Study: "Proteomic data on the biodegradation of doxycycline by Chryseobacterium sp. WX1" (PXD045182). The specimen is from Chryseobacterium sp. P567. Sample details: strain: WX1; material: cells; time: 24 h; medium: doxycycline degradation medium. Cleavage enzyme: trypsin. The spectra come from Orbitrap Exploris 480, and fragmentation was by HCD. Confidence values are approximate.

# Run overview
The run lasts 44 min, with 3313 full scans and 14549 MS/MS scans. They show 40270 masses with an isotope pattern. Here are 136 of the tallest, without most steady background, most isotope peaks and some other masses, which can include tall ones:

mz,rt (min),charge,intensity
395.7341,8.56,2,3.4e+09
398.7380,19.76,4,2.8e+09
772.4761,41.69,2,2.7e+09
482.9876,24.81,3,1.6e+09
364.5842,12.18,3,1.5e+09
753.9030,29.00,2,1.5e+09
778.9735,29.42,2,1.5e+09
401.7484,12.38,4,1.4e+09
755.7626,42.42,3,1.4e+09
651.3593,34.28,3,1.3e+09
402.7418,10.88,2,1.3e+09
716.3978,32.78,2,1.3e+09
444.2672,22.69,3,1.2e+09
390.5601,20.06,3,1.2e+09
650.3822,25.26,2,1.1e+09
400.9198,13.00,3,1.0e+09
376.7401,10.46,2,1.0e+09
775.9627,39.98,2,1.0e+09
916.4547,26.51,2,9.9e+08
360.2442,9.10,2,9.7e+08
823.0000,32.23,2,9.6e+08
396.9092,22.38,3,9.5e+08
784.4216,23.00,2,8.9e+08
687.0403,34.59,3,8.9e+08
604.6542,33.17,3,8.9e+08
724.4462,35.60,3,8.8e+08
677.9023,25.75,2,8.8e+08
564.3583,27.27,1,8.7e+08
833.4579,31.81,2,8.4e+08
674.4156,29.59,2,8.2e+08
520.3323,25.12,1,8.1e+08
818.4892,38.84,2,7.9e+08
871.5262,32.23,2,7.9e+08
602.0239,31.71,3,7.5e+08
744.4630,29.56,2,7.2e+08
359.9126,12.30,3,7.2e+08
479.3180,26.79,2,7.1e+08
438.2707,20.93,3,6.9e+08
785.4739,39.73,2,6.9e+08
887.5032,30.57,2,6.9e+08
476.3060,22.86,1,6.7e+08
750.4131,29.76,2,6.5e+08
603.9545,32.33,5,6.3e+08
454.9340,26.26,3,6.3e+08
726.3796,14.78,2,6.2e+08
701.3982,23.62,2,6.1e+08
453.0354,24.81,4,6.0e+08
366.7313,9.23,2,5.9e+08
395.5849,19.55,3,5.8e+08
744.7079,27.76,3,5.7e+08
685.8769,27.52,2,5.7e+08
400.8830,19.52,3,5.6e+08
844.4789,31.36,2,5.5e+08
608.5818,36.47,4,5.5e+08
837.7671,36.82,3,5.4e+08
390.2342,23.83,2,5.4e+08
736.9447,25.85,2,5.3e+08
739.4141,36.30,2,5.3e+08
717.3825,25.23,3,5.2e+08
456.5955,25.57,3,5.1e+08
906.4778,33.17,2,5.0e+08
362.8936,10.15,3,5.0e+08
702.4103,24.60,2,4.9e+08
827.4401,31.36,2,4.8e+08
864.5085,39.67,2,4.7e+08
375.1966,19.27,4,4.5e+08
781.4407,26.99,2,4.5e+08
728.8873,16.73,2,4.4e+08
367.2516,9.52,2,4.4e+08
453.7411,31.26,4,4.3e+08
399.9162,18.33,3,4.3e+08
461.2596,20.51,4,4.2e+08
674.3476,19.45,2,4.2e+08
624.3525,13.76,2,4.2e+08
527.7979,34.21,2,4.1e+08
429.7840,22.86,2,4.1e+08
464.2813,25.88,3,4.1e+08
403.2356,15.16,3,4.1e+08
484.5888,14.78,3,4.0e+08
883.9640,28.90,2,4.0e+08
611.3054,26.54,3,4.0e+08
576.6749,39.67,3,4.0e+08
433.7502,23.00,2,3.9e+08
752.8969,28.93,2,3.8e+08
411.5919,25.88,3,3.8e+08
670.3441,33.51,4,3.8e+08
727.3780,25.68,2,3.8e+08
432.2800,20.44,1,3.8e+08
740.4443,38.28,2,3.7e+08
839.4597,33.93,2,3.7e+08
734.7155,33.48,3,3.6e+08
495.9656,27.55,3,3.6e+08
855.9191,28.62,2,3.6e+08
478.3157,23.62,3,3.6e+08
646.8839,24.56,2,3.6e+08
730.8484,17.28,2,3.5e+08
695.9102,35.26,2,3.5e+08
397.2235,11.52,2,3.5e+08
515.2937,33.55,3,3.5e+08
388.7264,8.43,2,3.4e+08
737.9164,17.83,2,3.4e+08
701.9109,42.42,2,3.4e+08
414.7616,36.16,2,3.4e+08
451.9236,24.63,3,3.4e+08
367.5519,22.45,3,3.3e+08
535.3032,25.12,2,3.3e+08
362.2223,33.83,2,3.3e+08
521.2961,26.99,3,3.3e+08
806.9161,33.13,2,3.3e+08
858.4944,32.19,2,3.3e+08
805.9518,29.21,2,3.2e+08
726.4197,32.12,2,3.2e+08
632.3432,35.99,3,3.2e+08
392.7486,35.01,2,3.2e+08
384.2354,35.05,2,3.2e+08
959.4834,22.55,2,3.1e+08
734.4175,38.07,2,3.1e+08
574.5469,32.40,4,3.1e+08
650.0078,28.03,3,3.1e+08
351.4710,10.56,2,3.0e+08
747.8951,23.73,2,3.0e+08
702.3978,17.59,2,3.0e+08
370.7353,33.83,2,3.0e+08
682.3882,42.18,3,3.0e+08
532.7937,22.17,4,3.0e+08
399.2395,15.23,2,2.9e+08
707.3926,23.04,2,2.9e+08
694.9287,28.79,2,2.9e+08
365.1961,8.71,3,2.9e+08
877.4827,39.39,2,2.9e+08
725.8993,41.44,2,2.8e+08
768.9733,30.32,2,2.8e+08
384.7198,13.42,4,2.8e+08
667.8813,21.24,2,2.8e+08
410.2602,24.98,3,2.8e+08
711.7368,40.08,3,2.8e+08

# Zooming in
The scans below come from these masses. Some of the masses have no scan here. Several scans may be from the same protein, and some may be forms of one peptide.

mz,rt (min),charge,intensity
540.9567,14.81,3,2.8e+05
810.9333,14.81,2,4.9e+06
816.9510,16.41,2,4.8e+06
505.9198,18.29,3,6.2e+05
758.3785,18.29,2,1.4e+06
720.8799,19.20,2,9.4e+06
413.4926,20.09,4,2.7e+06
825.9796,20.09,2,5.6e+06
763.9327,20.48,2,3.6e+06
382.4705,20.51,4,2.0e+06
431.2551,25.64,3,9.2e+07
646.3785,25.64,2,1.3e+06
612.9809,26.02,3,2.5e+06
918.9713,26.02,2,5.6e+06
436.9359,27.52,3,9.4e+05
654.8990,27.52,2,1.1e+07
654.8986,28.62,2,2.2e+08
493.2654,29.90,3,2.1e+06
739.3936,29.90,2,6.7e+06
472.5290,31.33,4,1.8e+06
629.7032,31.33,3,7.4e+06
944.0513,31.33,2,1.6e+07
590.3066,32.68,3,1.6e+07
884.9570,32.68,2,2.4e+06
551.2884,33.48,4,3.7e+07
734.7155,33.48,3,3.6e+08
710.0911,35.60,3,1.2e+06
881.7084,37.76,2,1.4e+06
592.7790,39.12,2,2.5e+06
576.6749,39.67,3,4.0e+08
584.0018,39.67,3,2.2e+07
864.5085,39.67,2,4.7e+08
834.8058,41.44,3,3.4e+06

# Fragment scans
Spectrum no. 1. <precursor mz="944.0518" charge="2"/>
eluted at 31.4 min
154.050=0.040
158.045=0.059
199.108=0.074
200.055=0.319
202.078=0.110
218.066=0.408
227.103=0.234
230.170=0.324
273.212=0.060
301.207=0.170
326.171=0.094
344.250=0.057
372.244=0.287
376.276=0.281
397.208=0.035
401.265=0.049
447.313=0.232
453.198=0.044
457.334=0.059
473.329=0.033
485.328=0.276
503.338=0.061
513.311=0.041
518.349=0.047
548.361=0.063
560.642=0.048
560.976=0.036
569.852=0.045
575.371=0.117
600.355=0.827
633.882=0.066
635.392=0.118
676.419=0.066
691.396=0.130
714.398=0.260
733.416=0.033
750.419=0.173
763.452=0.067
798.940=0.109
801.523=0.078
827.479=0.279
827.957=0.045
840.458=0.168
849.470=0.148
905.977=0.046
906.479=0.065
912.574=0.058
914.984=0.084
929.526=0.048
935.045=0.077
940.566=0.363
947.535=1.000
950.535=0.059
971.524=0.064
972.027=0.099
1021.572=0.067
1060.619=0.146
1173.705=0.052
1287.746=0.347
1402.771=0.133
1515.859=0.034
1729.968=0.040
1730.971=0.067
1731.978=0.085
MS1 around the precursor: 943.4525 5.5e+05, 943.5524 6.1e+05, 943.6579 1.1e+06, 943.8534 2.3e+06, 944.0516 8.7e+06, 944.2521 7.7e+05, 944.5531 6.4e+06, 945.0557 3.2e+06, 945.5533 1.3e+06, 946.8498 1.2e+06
Proposed sequence: [TMT6plex]-AALN[Deamidated]NIIPSSTGAAK[TMT6plex]
Reliability: 99%
From: Glyceraldehyde-3-phosphate dehydrogenase (gap, A0A411DKE2, Chryseobacterium indologenes)
Labelled peaks: [(230.170, "intact tag"), (273.212, "a1"), (301.207, "b1"), (344.250, "a2"), (372.244, "b2"), (376.276, "y1"), (447.313, "y2"), (457.334, "a3"), (485.328, "b3"), (518.349, "y3"), (575.371, "y4"), (600.355, "b4"), (676.419, "y5"), (714.398, "b5"), (763.452, "y6"), (827.479, "b6"), (912.574, "a7"), (929.526, "y8-H2O"), (935.045, "parent-H2O++"), (940.566, "b7"), (947.535, "y8"), (1060.619, "y9"), (1173.705, "y10"), (1287.746, "y11"), (1402.771, "y12"), (1515.859, "y13")]

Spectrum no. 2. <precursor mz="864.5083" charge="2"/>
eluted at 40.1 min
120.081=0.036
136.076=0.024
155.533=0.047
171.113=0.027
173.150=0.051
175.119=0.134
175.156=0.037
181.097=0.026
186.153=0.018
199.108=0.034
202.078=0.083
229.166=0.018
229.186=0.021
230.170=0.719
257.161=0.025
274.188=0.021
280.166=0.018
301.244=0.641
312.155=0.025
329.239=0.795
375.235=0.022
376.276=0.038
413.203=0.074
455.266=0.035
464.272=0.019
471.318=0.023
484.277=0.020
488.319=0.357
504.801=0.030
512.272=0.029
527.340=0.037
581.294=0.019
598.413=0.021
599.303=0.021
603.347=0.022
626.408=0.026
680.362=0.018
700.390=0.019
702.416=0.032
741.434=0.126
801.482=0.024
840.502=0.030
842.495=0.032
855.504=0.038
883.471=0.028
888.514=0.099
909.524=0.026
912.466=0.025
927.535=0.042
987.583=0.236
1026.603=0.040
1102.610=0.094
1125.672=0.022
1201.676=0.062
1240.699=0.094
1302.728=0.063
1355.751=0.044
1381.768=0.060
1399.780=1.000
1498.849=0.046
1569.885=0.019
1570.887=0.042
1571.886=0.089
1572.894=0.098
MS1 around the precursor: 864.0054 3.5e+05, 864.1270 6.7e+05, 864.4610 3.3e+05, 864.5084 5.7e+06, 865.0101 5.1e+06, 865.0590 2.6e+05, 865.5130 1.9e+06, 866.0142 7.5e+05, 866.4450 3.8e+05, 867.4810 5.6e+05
Proposed sequence: [TMT6plex]-VPTVDVSVVDLTVR
Reliability: 99%
From: Glyceraldehyde-3-phosphate dehydrogenase (gap, A0A411DKE2, Chryseobacterium indologenes)
Labelled peaks: [(171.113, "int PT-CO"), (175.119, "y1"), (181.097, "int PT-H2O"), (199.108, "int PT"), (230.170, "intact tag"), (257.161, "y2-NH3"), (274.188, "y2"), (301.244, "a1"), (329.239, "b1"), (375.235, "y3"), (413.203, "int PTVD"), (488.319, "y4"), (512.272, "int PTVDV"), (527.340, "b3"), (598.413, "a4"), (599.303, "int PTVDVS"), (603.347, "y5"), (626.408, "b4"), (700.390, "y13++"), (702.416, "y6"), (741.434, "b5"), (801.482, "y7"), (840.502, "b6"), (855.504, "parent-H2O++"), (888.514, "y8"), (909.524, "b7-H2O"), (927.535, "b7"), (987.583, "y9"), (1026.603, "b8"), (1102.610, "y10"), (1125.672, "b9"), (1201.676, "y11"), (1240.699, "b10"), (1302.728, "y12"), (1381.768, "y13-H2O"), (1399.780, "y13")]

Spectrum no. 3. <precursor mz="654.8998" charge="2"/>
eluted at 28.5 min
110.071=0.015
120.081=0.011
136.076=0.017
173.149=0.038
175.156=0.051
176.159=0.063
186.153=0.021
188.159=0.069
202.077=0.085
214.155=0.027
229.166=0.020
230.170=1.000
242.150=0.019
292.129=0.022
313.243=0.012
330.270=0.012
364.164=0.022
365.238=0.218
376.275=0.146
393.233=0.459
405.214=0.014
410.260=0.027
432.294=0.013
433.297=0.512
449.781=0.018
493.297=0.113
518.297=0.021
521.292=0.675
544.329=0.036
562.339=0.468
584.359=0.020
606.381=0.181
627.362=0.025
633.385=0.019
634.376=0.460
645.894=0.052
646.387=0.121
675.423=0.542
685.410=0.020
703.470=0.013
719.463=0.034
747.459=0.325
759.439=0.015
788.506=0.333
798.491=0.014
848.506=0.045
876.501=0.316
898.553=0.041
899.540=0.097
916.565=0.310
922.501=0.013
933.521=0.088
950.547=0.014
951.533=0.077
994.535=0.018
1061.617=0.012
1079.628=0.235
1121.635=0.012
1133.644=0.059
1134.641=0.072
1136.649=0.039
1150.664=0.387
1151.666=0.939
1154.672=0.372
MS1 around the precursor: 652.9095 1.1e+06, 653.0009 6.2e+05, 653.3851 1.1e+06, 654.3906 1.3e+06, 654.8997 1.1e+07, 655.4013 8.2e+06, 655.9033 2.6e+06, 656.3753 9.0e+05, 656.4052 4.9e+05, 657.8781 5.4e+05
Proposed sequence: [TMT6plex]-YQIIEGK[TMT6plex]
Reliability: 99%
From: Trigger factor (EU348_05580, A0A411DK03, Chryseobacterium indologenes)
Labelled peaks: [(136.076, "imm. Y"), (214.155, "int QI-CO"), (230.170, "intact tag"), (242.150, "int QI"), (365.238, "a1"), (376.275, "y1"), (393.233, "b1"), (433.297, "y2"), (449.781, "y6-H2O++"), (493.297, "a2"), (521.292, "b2"), (544.329, "y3-H2O"), (562.339, "y3"), (606.381, "a3"), (634.376, "b3"), (645.894, "parent-H2O++"), (646.387, "parent-NH3++"), (675.423, "y4"), (719.463, "a4"), (747.459, "b4"), (788.506, "y5"), (848.506, "a5"), (876.501, "b5"), (898.553, "y6-H2O"), (899.540, "y6-NH3"), (916.565, "y6"), (933.521, "b6")]

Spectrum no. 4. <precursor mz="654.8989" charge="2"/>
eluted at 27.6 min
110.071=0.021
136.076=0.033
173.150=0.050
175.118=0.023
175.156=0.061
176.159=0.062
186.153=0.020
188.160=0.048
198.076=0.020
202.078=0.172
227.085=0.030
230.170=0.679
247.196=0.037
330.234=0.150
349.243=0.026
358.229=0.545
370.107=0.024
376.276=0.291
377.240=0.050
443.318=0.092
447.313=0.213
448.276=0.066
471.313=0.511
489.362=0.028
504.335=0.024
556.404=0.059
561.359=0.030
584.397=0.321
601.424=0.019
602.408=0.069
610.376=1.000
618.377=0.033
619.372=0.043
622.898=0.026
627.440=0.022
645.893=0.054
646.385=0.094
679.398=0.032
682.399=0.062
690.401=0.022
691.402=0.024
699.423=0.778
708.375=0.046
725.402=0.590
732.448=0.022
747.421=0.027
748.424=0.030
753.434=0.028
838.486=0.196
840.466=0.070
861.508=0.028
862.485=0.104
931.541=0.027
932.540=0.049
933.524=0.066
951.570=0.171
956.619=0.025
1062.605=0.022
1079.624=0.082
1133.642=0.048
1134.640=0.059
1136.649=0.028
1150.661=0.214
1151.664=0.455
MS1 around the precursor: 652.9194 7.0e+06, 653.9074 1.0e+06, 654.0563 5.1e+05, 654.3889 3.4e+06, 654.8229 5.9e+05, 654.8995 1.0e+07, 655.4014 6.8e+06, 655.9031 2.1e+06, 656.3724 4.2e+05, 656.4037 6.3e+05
Proposed sequence: [TMT6plex]-QLIN[Deamidated]YAK[TMT6plex]
Reliability: 99%
From: Trigger factor (EU348_05580, A0A411DK03, Chryseobacterium indologenes)
Labelled peaks: [(136.076, "imm. Y"), (230.170, "intact tag"), (330.234, "a1"), (358.229, "b1"), (376.276, "y1"), (443.318, "a2"), (447.313, "y2"), (471.313, "b2"), (556.404, "a3"), (584.397, "b3"), (610.376, "y3"), (645.893, "parent-H2O++"), (646.385, "parent-NH3++"), (682.399, "b4-NH3"), (699.423, "b4"), (708.375, "y4-NH3"), (725.402, "y4"), (838.486, "y5"), (862.485, "b5"), (933.524, "b6"), (951.570, "y6")]

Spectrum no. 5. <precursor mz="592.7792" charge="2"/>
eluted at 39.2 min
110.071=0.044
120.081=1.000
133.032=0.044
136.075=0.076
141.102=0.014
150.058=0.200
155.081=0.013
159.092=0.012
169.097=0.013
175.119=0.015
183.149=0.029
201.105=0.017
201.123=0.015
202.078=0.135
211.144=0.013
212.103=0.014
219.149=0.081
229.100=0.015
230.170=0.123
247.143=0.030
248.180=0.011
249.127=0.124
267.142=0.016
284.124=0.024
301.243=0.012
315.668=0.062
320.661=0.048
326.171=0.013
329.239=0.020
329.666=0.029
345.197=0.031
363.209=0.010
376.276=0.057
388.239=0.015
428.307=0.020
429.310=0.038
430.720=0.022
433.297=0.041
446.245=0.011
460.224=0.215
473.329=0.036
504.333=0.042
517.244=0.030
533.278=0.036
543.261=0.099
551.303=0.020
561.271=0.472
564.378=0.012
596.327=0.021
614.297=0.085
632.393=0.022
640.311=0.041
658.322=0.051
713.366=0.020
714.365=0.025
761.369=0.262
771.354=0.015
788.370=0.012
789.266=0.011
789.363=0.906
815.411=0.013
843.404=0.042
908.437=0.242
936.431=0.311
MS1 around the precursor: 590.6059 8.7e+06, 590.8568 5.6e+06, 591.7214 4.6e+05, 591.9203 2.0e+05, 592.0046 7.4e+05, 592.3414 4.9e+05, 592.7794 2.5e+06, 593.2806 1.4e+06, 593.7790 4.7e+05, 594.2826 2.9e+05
Proposed sequence: [TMT6plex]-DDTPMFVM
Reliability: 99%
From: Glyceraldehyde-3-phosphate dehydrogenase (gap, A0A411DKE2, Chryseobacterium indologenes)
Labelled peaks: [(120.081, "imm. F"), (150.058, "y1"), (201.105, "int PM-CO"), (219.149, "int FV-CO"), (229.100, "int PM"), (230.170, "intact tag"), (247.143, "int FV"), (249.127, "y2"), (345.197, "b1"), (460.224, "b2"), (533.278, "a3"), (543.261, "b3-H2O"), (561.271, "b3"), (640.311, "b4-H2O"), (658.322, "b4"), (761.369, "a5"), (771.354, "b5-H2O"), (789.363, "b5"), (908.437, "a6"), (936.431, "b6")]

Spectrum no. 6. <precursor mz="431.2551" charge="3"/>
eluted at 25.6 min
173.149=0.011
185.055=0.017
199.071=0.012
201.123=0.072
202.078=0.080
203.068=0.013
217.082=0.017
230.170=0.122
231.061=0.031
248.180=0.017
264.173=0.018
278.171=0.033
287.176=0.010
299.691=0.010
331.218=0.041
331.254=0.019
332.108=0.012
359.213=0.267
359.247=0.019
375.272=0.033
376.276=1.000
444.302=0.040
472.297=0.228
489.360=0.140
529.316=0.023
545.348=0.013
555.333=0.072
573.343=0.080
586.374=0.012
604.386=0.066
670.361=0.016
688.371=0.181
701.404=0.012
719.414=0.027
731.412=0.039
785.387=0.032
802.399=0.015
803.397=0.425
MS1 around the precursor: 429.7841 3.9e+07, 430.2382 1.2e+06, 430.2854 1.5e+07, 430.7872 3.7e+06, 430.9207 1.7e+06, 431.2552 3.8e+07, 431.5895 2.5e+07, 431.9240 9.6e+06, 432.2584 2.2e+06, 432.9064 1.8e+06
Proposed sequence: [TMT6plex]-ELTDDIK[TMT6plex]
Reliability: 99%
From: Glyceraldehyde-3-phosphate dehydrogenase (gap, A0A411DKE2, Chryseobacterium indologenes)
Labelled peaks: [(199.071, "int TD-H2O"), (203.068, "int DD-CO"), (217.082, "int TD"), (230.170, "intact tag"), (231.061, "int DD"), (331.218, "a1"), (332.108, "int TDD"), (359.213, "b1"), (359.247, "y1-NH3"), (376.276, "y1"), (444.302, "a2"), (472.297, "b2"), (489.360, "y2"), (545.348, "a3"), (555.333, "b3-H2O"), (573.343, "b3"), (586.374, "y3-H2O"), (604.386, "y3"), (670.361, "b4-H2O"), (688.371, "b4"), (701.404, "y4-H2O"), (719.414, "y4"), (785.387, "b5-H2O"), (803.397, "b5")]

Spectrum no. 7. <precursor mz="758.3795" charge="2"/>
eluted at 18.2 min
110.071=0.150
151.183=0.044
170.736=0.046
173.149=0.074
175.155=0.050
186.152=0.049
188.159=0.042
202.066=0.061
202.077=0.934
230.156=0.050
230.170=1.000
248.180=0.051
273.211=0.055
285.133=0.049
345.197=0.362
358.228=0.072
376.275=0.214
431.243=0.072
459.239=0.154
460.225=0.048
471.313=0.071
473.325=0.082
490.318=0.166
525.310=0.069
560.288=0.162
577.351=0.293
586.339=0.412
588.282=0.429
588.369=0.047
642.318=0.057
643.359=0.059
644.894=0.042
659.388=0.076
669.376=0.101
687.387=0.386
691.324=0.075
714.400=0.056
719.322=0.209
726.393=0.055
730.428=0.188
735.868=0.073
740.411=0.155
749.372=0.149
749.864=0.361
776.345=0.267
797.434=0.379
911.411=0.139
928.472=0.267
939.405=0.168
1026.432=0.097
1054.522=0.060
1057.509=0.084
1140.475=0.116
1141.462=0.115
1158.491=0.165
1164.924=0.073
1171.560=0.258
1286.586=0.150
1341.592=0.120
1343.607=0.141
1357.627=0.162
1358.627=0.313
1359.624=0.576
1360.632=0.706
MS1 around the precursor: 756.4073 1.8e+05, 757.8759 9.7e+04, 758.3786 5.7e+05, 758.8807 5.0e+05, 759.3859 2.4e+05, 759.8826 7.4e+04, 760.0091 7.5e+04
Proposed sequence: [TMT6plex]-DNEMGYSNK[TMT6plex]
Reliability: 99%
From: Glyceraldehyde-3-phosphate dehydrogenase (gap, A0A411DKE2, Chryseobacterium indologenes)
Labelled peaks: [(230.170, "intact tag"), (345.197, "b1"), (376.275, "y1"), (431.243, "a2"), (459.239, "b2"), (490.318, "y2"), (560.288, "a3"), (577.351, "y3"), (588.282, "b3"), (691.324, "a4"), (719.322, "b4"), (740.411, "y4"), (749.372, "parent-H2O++"), (749.864, "parent-NH3++"), (776.345, "b5"), (797.434, "y5"), (911.411, "a6"), (928.472, "y6"), (939.405, "b6"), (1026.432, "b7"), (1057.509, "y7"), (1140.475, "b8"), (1171.560, "y8")]

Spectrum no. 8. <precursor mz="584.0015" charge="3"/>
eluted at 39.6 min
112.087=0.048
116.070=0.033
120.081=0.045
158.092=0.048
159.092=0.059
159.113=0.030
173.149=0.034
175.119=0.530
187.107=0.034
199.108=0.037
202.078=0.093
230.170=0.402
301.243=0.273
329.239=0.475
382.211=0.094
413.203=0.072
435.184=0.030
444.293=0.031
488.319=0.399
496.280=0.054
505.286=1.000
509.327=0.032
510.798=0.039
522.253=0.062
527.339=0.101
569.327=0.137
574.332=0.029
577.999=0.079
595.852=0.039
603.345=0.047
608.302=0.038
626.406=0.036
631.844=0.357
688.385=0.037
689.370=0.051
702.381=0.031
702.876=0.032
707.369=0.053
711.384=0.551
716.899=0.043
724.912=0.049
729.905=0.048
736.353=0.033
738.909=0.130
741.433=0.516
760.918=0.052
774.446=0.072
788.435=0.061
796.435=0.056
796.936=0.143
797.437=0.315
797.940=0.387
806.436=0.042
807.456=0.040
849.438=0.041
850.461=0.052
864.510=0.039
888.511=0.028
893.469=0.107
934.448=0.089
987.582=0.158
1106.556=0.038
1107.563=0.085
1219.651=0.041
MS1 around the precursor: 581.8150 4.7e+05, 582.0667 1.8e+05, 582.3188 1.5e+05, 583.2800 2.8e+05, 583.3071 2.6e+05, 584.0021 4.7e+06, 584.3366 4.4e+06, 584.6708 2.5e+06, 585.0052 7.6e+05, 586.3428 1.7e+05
Relative to scan 2, this peptide measures about 21.98 Da heavier. Shared peaks include scan 2's b1, b3, b4, y1, y4, y5, y8 and y9. Moved by the same mass, divided by the ion's charge: scan 2's y13++ to 711.384.
Proposed sequence: [TMT6plex]-VPTVDVSVVDLTVR plus a sodium ion in place of a proton (+21.982 Da), site not determined
Reliability: 90%
From: Glyceraldehyde-3-phosphate dehydrogenase (gap, A0A411DKE2, Chryseobacterium indologenes)
Labelled peaks: [(112.087, "imm. R-NH3"), (158.092, "y1-NH3"), (175.119, "y1"), (230.170, "intact tag"), (301.243, "a1"), (329.239, "b1"), (435.184, "int PTVD[Cation:Na]"), (488.319, "y4"), (509.327, "b3-H2O"), (527.339, "b3"), (577.999, "parent-H2O+++"), (603.345, "y5"), (626.406, "b4"), (702.381, "y13-H2O++"), (702.876, "y13-NH3++"), (711.384, "y13++"), (888.511, "y8"), (987.582, "y9"), (1107.563, "y10-NH3")]

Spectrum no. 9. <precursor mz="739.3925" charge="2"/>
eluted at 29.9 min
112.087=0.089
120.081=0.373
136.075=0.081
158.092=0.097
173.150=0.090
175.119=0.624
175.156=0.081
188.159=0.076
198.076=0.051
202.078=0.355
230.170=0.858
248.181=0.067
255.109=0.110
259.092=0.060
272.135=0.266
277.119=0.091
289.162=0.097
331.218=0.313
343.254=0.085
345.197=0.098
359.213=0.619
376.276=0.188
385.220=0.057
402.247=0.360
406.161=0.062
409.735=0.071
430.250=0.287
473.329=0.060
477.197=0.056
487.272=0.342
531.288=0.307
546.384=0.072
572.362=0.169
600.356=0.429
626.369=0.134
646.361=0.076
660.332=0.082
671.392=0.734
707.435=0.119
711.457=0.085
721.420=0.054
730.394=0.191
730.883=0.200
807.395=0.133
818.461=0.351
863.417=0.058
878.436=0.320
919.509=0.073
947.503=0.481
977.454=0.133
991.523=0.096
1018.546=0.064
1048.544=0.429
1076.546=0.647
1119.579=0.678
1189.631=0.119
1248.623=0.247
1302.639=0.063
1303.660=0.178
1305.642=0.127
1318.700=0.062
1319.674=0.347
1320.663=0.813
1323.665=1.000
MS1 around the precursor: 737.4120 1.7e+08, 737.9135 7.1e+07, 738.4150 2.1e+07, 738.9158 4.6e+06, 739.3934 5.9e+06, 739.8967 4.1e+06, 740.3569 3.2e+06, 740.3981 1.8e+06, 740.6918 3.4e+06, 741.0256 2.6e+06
Proposed sequence: [TMT6plex]-EAGIAFEEINR
Reliability: 99%
From: Trigger factor (EU348_05580, A0A411DK03, Chryseobacterium indologenes)
Labelled peaks: [(112.087, "imm. R-NH3"), (120.081, "imm. F"), (158.092, "y1-NH3"), (175.119, "y1"), (230.170, "intact tag"), (259.092, "int EE"), (272.135, "y2-NH3"), (277.119, "int FE"), (289.162, "y2"), (331.218, "a1"), (359.213, "b1"), (385.220, "y3-NH3"), (402.247, "y3"), (406.161, "int FEE"), (430.250, "b2"), (477.197, "int AFEE"), (487.272, "b3"), (531.288, "y4"), (572.362, "a4"), (600.356, "b4"), (660.332, "y5"), (671.392, "b5"), (730.394, "parent-H2O++"), (730.883, "parent-NH3++"), (807.395, "y6"), (818.461, "b6"), (878.436, "y7"), (919.509, "a7"), (947.503, "b7"), (991.523, "y8"), (1048.544, "y9"), (1076.546, "b8"), (1119.579, "y10"), (1189.631, "b9")]

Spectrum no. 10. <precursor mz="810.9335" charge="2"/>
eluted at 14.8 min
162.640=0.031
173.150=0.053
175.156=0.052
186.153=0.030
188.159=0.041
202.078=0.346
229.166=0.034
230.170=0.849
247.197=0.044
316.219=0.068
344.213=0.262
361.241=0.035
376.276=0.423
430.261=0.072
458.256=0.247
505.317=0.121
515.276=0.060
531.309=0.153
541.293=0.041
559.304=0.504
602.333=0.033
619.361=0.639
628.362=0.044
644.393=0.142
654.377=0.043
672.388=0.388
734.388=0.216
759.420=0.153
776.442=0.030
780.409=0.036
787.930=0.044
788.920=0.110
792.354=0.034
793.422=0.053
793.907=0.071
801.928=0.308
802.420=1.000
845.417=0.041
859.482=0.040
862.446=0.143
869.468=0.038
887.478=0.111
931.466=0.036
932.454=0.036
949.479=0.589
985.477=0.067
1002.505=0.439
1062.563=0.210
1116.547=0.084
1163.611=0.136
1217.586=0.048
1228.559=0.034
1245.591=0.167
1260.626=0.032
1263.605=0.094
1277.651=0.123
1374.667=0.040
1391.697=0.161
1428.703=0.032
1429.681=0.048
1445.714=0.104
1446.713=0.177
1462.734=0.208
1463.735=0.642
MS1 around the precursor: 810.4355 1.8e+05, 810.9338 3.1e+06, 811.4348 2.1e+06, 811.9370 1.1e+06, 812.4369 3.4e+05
Proposed sequence: [TMT6plex]-NNTISQDNEK[TMT6plex]
Reliability: 99%
From: Protein BatD (EG352_09250, A0AAD1DX40, Chryseobacterium indologenes)
Labelled peaks: [(230.170, "intact tag"), (316.219, "a1"), (344.213, "b1"), (376.276, "y1"), (430.261, "a2"), (458.256, "b2"), (505.317, "y2"), (531.309, "a3"), (541.293, "b3-H2O"), (559.304, "b3"), (602.333, "y3-NH3"), (619.361, "y3"), (644.393, "a4"), (654.377, "b4-H2O"), (672.388, "b4"), (734.388, "y4"), (759.420, "b5"), (801.928, "parent-H2O++"), (802.420, "parent-NH3++"), (845.417, "y5-NH3"), (859.482, "a6"), (862.446, "y5"), (869.468, "b6-H2O"), (887.478, "b6"), (931.466, "y6-H2O"), (932.454, "y6-NH3"), (949.479, "y6"), (985.477, "b7-NH3"), (1002.505, "b7"), (1062.563, "y7"), (1116.547, "b8"), (1163.611, "y8"), (1228.559, "b9-NH3"), (1245.591, "b9"), (1260.626, "y9-NH3"), (1277.651, "y9")]

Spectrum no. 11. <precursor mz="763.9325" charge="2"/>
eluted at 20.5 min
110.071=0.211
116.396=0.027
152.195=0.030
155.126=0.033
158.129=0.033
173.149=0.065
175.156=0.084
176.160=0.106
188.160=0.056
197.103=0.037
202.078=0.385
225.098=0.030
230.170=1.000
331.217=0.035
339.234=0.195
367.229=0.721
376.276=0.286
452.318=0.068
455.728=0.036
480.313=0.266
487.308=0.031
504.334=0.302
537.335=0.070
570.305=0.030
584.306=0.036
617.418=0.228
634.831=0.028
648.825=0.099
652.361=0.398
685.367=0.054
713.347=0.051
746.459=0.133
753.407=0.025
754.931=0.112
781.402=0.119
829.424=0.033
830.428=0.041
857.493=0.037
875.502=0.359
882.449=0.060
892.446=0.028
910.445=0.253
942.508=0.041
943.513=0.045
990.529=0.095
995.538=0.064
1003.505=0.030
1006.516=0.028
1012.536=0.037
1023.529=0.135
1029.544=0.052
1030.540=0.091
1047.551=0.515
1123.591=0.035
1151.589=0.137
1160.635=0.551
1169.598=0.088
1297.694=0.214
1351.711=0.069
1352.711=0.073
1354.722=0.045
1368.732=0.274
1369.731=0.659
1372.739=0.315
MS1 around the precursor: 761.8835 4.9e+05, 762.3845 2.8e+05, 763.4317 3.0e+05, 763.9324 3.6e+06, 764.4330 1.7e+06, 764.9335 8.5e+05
Proposed sequence: [TMT6plex]-HLGDEEIQK[TMT6plex]
Reliability: 99%
From: Trigger factor (EU348_05580, A0A411DK03, Chryseobacterium indologenes)
Labelled peaks: [(110.071, "imm. H"), (230.170, "intact tag"), (339.234, "a1"), (367.229, "b1"), (376.276, "y1"), (452.318, "a2"), (455.728, "b6++"), (480.313, "b2"), (487.308, "y2-NH3"), (504.334, "y2"), (537.335, "b3"), (617.418, "y3"), (652.361, "b4"), (746.459, "y4"), (753.407, "a5"), (754.931, "parent-H2O++"), (781.402, "b5"), (857.493, "y5-H2O"), (875.502, "y5"), (882.449, "a6"), (910.445, "b6"), (990.529, "y6"), (995.538, "a7"), (1023.529, "b7"), (1029.544, "y7-H2O"), (1047.551, "y7"), (1123.591, "a8"), (1151.589, "b8"), (1160.635, "y8")]

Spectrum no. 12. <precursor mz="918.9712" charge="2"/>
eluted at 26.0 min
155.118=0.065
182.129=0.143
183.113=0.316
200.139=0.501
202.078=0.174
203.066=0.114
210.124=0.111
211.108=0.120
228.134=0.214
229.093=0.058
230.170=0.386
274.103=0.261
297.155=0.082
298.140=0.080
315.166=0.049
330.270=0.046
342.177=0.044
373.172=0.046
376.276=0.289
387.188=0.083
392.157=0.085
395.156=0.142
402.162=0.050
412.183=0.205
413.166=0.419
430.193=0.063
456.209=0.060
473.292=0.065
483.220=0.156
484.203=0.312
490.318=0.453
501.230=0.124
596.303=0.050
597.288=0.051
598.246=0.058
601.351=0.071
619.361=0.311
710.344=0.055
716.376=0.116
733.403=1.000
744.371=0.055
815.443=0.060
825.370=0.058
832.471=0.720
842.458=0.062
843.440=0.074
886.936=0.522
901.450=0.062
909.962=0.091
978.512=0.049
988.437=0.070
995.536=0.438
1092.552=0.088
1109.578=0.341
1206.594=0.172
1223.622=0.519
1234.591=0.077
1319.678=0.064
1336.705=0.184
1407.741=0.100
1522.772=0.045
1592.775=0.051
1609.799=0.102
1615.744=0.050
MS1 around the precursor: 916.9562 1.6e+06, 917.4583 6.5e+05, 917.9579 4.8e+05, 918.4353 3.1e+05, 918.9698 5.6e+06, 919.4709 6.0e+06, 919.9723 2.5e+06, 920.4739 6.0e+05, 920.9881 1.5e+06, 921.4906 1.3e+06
Proposed sequence: QVSDALNNYVNENK[TMT6plex]
Reliability: 99%
From: Trigger factor (EU348_05580, A0A411DK03, Chryseobacterium indologenes)
Labelled peaks: [(200.139, "a2"), (203.066, "int SD"), (210.124, "b2-H2O"), (211.108, "b2-NH3"), (228.134, "b2"), (229.093, "int NN"), (230.170, "intact tag"), (274.103, "int SDA"), (297.155, "b3-H2O"), (298.140, "b3-NH3"), (315.166, "b3"), (342.177, "int LNN"), (373.172, "int VSDA"), (376.276, "y1"), (387.188, "int SDAL"), (392.157, "int NNY"), (412.183, "b4-H2O"), (413.166, "b4-NH3"), (430.193, "b4"), (473.292, "y2-NH3"), (483.220, "b5-H2O"), (484.203, "b5-NH3"), (490.318, "y2"), (501.230, "b5"), (596.303, "b6-H2O"), (597.288, "b6-NH3"), (601.351, "y3-H2O"), (619.361, "y3"), (710.344, "b7-H2O"), (716.376, "y4-NH3"), (733.403, "y4"), (815.443, "y5-NH3"), (825.370, "b8-NH3"), (832.471, "y5"), (909.962, "parent-H2O++"), (978.512, "y6-NH3"), (988.437, "b9-NH3"), (995.536, "y6"), (1092.552, "y7-NH3"), (1109.578, "y7"), (1206.594, "y8-NH3"), (1223.622, "y8"), (1319.678, "y9-NH3"), (1336.705, "y9"), (1407.741, "y10"), (1522.772, "y11"), (1592.775, "y12-NH3"), (1609.799, "y12")]

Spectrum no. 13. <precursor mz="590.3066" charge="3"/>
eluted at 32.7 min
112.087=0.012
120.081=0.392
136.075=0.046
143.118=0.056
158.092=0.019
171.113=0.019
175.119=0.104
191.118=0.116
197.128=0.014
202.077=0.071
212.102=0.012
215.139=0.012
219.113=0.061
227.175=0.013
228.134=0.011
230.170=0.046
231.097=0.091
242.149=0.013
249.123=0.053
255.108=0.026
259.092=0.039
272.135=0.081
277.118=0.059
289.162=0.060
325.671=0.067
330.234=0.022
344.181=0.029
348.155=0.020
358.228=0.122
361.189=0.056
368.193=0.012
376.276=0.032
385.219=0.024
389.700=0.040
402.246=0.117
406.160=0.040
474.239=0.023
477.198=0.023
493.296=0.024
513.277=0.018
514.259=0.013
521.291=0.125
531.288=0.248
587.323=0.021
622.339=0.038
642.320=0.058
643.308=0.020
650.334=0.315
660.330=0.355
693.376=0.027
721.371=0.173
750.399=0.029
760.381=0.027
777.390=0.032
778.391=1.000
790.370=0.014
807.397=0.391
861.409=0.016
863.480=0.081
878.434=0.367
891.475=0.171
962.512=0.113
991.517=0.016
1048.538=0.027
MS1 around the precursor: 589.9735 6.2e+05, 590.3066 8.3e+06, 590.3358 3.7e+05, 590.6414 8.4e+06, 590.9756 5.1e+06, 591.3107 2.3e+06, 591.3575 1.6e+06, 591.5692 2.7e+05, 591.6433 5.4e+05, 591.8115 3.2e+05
Against scan 9, this peptide measures about 291.13 Da heavier. Recurring here: scan 9's y2, y3, y4, y5, y6, y7, y8 and y9. Moved by the same mass: that scan's b1 to 650.334 (b3 here), b2 to 721.371 (b4 here), b3 to 778.391 (b5 here), b4 to 891.475 (b6 here), b5 to 962.512 (b7 here).
Proposed sequence: [TMT6plex]-QYEAGIAFEEINR
Reliability: 99%
From: Trigger factor (EU348_05580, A0A411DK03, Chryseobacterium indologenes)
Labelled peaks: [(112.087, "imm. R-NH3"), (120.081, "imm. F"), (136.075, "imm. Y"), (143.118, "int GI-CO"), (158.092, "y1-NH3"), (171.113, "int GI"), (175.119, "y1"), (191.118, "int AF-CO"), (219.113, "int AF"), (228.134, "int IN"), (230.170, "intact tag"), (231.097, "int EE-CO"), (242.149, "int AGI"), (249.123, "int FE-CO"), (259.092, "int EE"), (272.135, "y2-NH3"), (277.118, "int FE"), (289.162, "y2"), (330.234, "a1"), (348.155, "int AFE"), (358.228, "b1"), (385.219, "y3-NH3"), (402.246, "y3"), (406.160, "int FEE"), (477.198, "int AFEE"), (493.296, "a2"), (513.277, "y4-H2O"), (514.259, "y4-NH3"), (521.291, "b2"), (531.288, "y4"), (622.339, "a3"), (642.320, "y5-H2O"), (643.308, "y5-NH3"), (650.334, "b3"), (660.330, "y5"), (693.376, "a4"), (721.371, "b4"), (750.399, "a5"), (760.381, "b5-H2O"), (778.391, "b5"), (790.370, "y6-NH3"), (807.397, "y6"), (861.409, "y7-NH3"), (863.480, "a6"), (878.434, "y7"), (891.475, "b6"), (962.512, "b7"), (991.517, "y8"), (1048.538, "y9")]

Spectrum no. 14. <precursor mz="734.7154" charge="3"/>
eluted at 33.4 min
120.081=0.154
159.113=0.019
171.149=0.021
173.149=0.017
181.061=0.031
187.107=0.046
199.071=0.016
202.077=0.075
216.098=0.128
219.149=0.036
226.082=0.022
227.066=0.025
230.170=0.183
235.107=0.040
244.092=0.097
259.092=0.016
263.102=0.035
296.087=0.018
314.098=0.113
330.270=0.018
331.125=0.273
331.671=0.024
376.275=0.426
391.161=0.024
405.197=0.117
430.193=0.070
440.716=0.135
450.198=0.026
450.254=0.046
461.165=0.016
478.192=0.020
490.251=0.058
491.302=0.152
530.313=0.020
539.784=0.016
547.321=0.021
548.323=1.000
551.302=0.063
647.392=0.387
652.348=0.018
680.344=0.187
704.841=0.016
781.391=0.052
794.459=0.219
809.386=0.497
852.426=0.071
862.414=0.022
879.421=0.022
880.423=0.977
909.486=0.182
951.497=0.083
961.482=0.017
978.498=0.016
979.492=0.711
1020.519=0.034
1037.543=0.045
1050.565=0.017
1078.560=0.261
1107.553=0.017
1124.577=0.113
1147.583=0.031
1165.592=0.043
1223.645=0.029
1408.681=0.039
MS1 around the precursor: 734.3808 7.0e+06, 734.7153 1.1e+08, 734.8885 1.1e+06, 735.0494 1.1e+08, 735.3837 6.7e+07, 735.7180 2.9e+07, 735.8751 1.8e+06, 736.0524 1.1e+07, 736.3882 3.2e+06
Proposed sequence: [TMT6plex]-GYTEEAVVSQDFVGDK[TMT6plex]
Reliability: 99%
From: Glyceraldehyde-3-phosphate dehydrogenase (gap, A0A411DKE2, Chryseobacterium indologenes)
Labelled peaks: [(120.081, "imm. F"), (159.113, "int VS-CO"), (187.107, "int VS"), (216.098, "int SQ"), (230.170, "intact tag"), (235.107, "int DF-CO"), (244.092, "int QD"), (259.092, "int EE"), (263.102, "int DF"), (331.125, "int SQD"), (376.275, "y1"), (391.161, "int QDF"), (430.193, "int VSQD"), (450.254, "b2"), (478.192, "int SQDF"), (491.302, "y2"), (530.313, "y3-H2O"), (548.323, "y3"), (551.302, "b3"), (647.392, "y4"), (652.348, "a4"), (680.344, "b4"), (781.391, "a5"), (794.459, "y5"), (809.386, "b5"), (852.426, "a6"), (862.414, "b6-H2O"), (880.423, "b6"), (909.486, "y6"), (951.497, "a7"), (961.482, "b7-H2O"), (979.492, "b7"), (1020.519, "y7-NH3"), (1037.543, "y7"), (1050.565, "a8"), (1078.560, "b8"), (1107.553, "y8-NH3"), (1124.577, "y8"), (1147.583, "b9-H2O"), (1165.592, "b9"), (1223.645, "y9"), (1408.681, "b11")]

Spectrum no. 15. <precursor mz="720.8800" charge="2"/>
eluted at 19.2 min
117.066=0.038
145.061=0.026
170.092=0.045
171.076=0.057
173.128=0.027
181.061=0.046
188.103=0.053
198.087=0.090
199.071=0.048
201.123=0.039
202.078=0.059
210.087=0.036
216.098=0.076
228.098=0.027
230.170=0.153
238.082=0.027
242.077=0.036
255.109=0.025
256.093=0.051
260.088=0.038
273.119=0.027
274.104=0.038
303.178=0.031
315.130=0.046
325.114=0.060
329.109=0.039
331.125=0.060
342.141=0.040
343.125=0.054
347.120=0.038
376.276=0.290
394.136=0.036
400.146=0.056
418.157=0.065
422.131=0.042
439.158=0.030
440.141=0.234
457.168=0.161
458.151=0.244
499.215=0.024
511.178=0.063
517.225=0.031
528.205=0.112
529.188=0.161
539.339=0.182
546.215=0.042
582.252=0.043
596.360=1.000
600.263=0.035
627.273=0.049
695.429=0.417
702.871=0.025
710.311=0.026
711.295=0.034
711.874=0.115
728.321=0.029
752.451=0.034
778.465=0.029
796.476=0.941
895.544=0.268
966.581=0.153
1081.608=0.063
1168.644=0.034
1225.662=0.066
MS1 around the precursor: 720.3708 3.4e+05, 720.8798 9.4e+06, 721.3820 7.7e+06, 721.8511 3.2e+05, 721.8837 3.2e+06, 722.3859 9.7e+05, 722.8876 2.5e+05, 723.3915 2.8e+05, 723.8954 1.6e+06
Proposed sequence: QSGSDAVTVGYK[TMT6plex]
Reliability: 99%
From: Uncharacterized protein (EU348_12900, A0A411DNS8, Chryseobacterium indologenes)
Labelled peaks: [(117.066, "int SG-CO"), (145.061, "int SG"), (173.128, "int VT-CO"), (188.103, "a2"), (198.087, "b2-H2O"), (199.071, "b2-NH3"), (201.123, "int VT"), (216.098, "b2"), (230.170, "intact tag"), (242.077, "int GSD-H2O"), (255.109, "b3-H2O"), (256.093, "b3-NH3"), (260.088, "int GSD"), (273.119, "b3"), (274.104, "int SDA"), (331.125, "int GSDA"), (342.141, "b4-H2O"), (343.125, "b4-NH3"), (347.120, "int SGSD"), (376.276, "y1"), (457.168, "b5-H2O"), (458.151, "b5-NH3"), (528.205, "b6-H2O"), (529.188, "b6-NH3"), (539.339, "y2"), (546.215, "b6"), (596.360, "y3"), (627.273, "b7-H2O"), (695.429, "y4"), (711.874, "parent-H2O++"), (728.321, "b8-H2O"), (778.465, "y5-H2O"), (796.476, "y5"), (895.544, "y6"), (966.581, "y7"), (1081.608, "y8"), (1168.644, "y9"), (1225.662, "y10")]

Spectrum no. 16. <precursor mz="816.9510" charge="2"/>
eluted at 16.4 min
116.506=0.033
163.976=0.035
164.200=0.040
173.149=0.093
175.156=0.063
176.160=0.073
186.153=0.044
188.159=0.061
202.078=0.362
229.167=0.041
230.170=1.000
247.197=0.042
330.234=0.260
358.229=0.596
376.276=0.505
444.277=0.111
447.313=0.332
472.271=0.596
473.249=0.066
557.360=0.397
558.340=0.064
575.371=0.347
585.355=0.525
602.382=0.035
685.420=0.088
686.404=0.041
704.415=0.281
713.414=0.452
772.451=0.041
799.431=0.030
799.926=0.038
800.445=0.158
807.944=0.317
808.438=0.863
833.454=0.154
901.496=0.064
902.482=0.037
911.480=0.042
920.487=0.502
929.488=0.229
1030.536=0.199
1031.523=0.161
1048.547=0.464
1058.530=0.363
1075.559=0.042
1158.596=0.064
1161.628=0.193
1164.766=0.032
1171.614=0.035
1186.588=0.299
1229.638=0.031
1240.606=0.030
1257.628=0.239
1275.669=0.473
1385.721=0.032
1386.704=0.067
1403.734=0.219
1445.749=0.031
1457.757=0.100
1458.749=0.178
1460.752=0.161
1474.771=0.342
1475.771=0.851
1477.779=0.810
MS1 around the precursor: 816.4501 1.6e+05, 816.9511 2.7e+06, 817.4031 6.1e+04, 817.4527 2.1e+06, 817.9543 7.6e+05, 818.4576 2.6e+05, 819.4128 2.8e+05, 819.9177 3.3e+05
Proposed sequence: [TMT6plex]-QNIQSEEQAK[TMT6plex]
Reliability: 99%
From: Trigger factor (EU348_05580, A0A411DK03, Chryseobacterium indologenes)
Labelled peaks: [(230.170, "intact tag"), (330.234, "a1"), (358.229, "b1"), (376.276, "y1"), (444.277, "a2"), (447.313, "y2"), (472.271, "b2"), (557.360, "a3"), (558.340, "y3-NH3"), (575.371, "y3"), (585.355, "b3"), (685.420, "a4"), (686.404, "y4-H2O"), (704.415, "y4"), (713.414, "b4"), (772.451, "a5"), (800.445, "b5"), (807.944, "parent-H2O++"), (808.438, "parent-NH3++"), (833.454, "y5"), (901.496, "a6"), (902.482, "y6-H2O"), (911.480, "b6-H2O"), (920.487, "y6"), (929.488, "b6"), (1030.536, "y7-H2O"), (1031.523, "y7-NH3"), (1048.547, "y7"), (1058.530, "b7"), (1158.596, "a8"), (1161.628, "y8"), (1186.588, "b8"), (1229.638, "a9"), (1240.606, "b9-NH3"), (1257.628, "b9"), (1275.669, "y9")]

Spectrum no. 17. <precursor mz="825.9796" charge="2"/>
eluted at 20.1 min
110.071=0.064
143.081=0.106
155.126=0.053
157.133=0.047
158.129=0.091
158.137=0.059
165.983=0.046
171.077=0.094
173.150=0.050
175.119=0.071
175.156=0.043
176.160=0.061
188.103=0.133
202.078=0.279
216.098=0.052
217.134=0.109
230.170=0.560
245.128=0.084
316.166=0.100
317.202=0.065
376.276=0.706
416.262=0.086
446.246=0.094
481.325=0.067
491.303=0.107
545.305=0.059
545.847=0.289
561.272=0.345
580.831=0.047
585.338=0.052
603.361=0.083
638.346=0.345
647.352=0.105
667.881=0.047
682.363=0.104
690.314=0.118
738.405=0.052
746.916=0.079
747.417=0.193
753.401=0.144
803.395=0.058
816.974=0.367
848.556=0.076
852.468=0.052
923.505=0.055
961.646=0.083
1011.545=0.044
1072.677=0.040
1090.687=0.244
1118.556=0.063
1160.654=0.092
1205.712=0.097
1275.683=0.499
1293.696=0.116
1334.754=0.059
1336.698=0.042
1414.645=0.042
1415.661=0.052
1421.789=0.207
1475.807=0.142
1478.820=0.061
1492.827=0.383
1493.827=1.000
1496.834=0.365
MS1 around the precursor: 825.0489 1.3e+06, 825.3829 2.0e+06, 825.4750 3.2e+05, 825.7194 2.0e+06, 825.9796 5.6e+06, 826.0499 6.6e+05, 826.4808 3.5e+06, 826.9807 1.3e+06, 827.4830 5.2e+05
Proposed sequence: [TMT6plex]-SEDELK[TMT6plex]DK[TMT6plex]
Reliability: 99%
From: a variant or close relative of Trigger factor (EU348_05580, A0A411DK03, Chryseobacterium indologenes)
Labelled peaks: [(230.170, "intact tag"), (317.202, "b1"), (376.276, "y1"), (446.246, "b2"), (481.325, "y4++"), (491.303, "y2"), (545.847, "y5++"), (561.272, "b3"), (580.831, "b6++"), (603.361, "y6++"), (638.346, "b7++"), (667.881, "y7++"), (690.314, "b4"), (803.395, "b5"), (816.974, "parent-H2O++"), (848.556, "y3"), (961.646, "y4"), (1072.677, "y5-H2O"), (1090.687, "y5"), (1160.654, "b6"), (1205.712, "y6"), (1275.683, "b7"), (1334.754, "y7")]

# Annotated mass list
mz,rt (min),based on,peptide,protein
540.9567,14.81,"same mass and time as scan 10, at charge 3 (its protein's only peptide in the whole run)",[TMT6plex]-NNTISQDNEK[TMT6plex],Protein BatD (A0AAD1DX40) (rests on one peptide)
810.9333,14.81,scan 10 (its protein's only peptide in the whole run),[TMT6plex]-NNTISQDNEK[TMT6plex],Protein BatD (A0AAD1DX40) (rests on one peptide)
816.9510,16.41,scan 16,[TMT6plex]-QNIQSEEQAK[TMT6plex],Trigger factor (A0A411DK03)
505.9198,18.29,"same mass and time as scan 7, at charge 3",[TMT6plex]-DNEMGYSNK[TMT6plex],gap
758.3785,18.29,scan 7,[TMT6plex]-DNEMGYSNK[TMT6plex],gap
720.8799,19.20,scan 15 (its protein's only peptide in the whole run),QSGSDAVTVGYK[TMT6plex],Uncharacterized protein (A0A411DNS8) (rests on one peptide)
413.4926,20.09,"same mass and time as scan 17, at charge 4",[TMT6plex]-SEDELK[TMT6plex]DK[TMT6plex],a variant or close relative of Trigger factor (A0A411DK03)
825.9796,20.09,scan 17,[TMT6plex]-SEDELK[TMT6plex]DK[TMT6plex],a variant or close relative of Trigger factor (A0A411DK03)
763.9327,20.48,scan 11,[TMT6plex]-HLGDEEIQK[TMT6plex],Trigger factor (A0A411DK03)
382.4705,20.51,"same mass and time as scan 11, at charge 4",[TMT6plex]-HLGDEEIQK[TMT6plex],Trigger factor (A0A411DK03)
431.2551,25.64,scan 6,[TMT6plex]-ELTDDIK[TMT6plex],gap
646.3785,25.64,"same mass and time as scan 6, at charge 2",[TMT6plex]-ELTDDIK[TMT6plex],gap
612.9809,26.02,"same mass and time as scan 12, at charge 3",QVSDALNNYVNENK[TMT6plex],Trigger factor (A0A411DK03)
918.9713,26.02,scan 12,QVSDALNNYVNENK[TMT6plex],Trigger factor (A0A411DK03)
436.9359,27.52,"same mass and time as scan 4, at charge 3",[TMT6plex]-QLIN[Deamidated]YAK[TMT6plex],Trigger factor (A0A411DK03)
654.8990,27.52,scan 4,[TMT6plex]-QLIN[Deamidated]YAK[TMT6plex],Trigger factor (A0A411DK03)
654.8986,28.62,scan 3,[TMT6plex]-YQIIEGK[TMT6plex],Trigger factor (A0A411DK03)
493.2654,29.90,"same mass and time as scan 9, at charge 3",[TMT6plex]-EAGIAFEEINR,Trigger factor (A0A411DK03)
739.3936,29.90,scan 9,[TMT6plex]-EAGIAFEEINR,Trigger factor (A0A411DK03)
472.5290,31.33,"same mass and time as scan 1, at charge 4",[TMT6plex]-AALN[Deamidated]NIIPSSTGAAK[TMT6plex],gap
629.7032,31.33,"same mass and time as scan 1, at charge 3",[TMT6plex]-AALN[Deamidated]NIIPSSTGAAK[TMT6plex],gap
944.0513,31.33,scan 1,[TMT6plex]-AALN[Deamidated]NIIPSSTGAAK[TMT6plex],gap
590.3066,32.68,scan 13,[TMT6plex]-QYEAGIAFEEINR,Trigger factor (A0A411DK03)
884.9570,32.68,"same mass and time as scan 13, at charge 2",[TMT6plex]-QYEAGIAFEEINR,Trigger factor (A0A411DK03)
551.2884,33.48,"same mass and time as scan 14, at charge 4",[TMT6plex]-GYTEEAVVSQDFVGDK[TMT6plex],gap
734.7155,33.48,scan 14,[TMT6plex]-GYTEEAVVSQDFVGDK[TMT6plex],gap
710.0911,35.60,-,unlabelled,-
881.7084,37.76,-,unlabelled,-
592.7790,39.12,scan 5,[TMT6plex]-DDTPMFVM,gap
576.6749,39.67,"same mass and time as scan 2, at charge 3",[TMT6plex]-VPTVDVSVVDLTVR,gap
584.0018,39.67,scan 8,[TMT6plex]-VPTVDVSVVDLTVR with a sodium ion in place of a proton (+21.982 Da) (unlocalised),gap
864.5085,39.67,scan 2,[TMT6plex]-VPTVDVSVVDLTVR,gap
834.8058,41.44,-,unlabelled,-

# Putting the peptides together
- Scans 1, 2, 5, 6, 7, 8 and 14: 6 peptides of Glyceraldehyde-3-phosphate dehydrogenase (gap, A0A411DKE2, Chryseobacterium indologenes). These scans cover residues 126-133, 139-145, 201-215, 235-248, 275-290 and 315-323 of its 334 residues.
- Scans 3, 4, 9, 11, 12, 13, 16 and 17: 8 peptides of Trigger factor (EU348_05580, A0A411DK03, Chryseobacterium indologenes) or of its close relatives.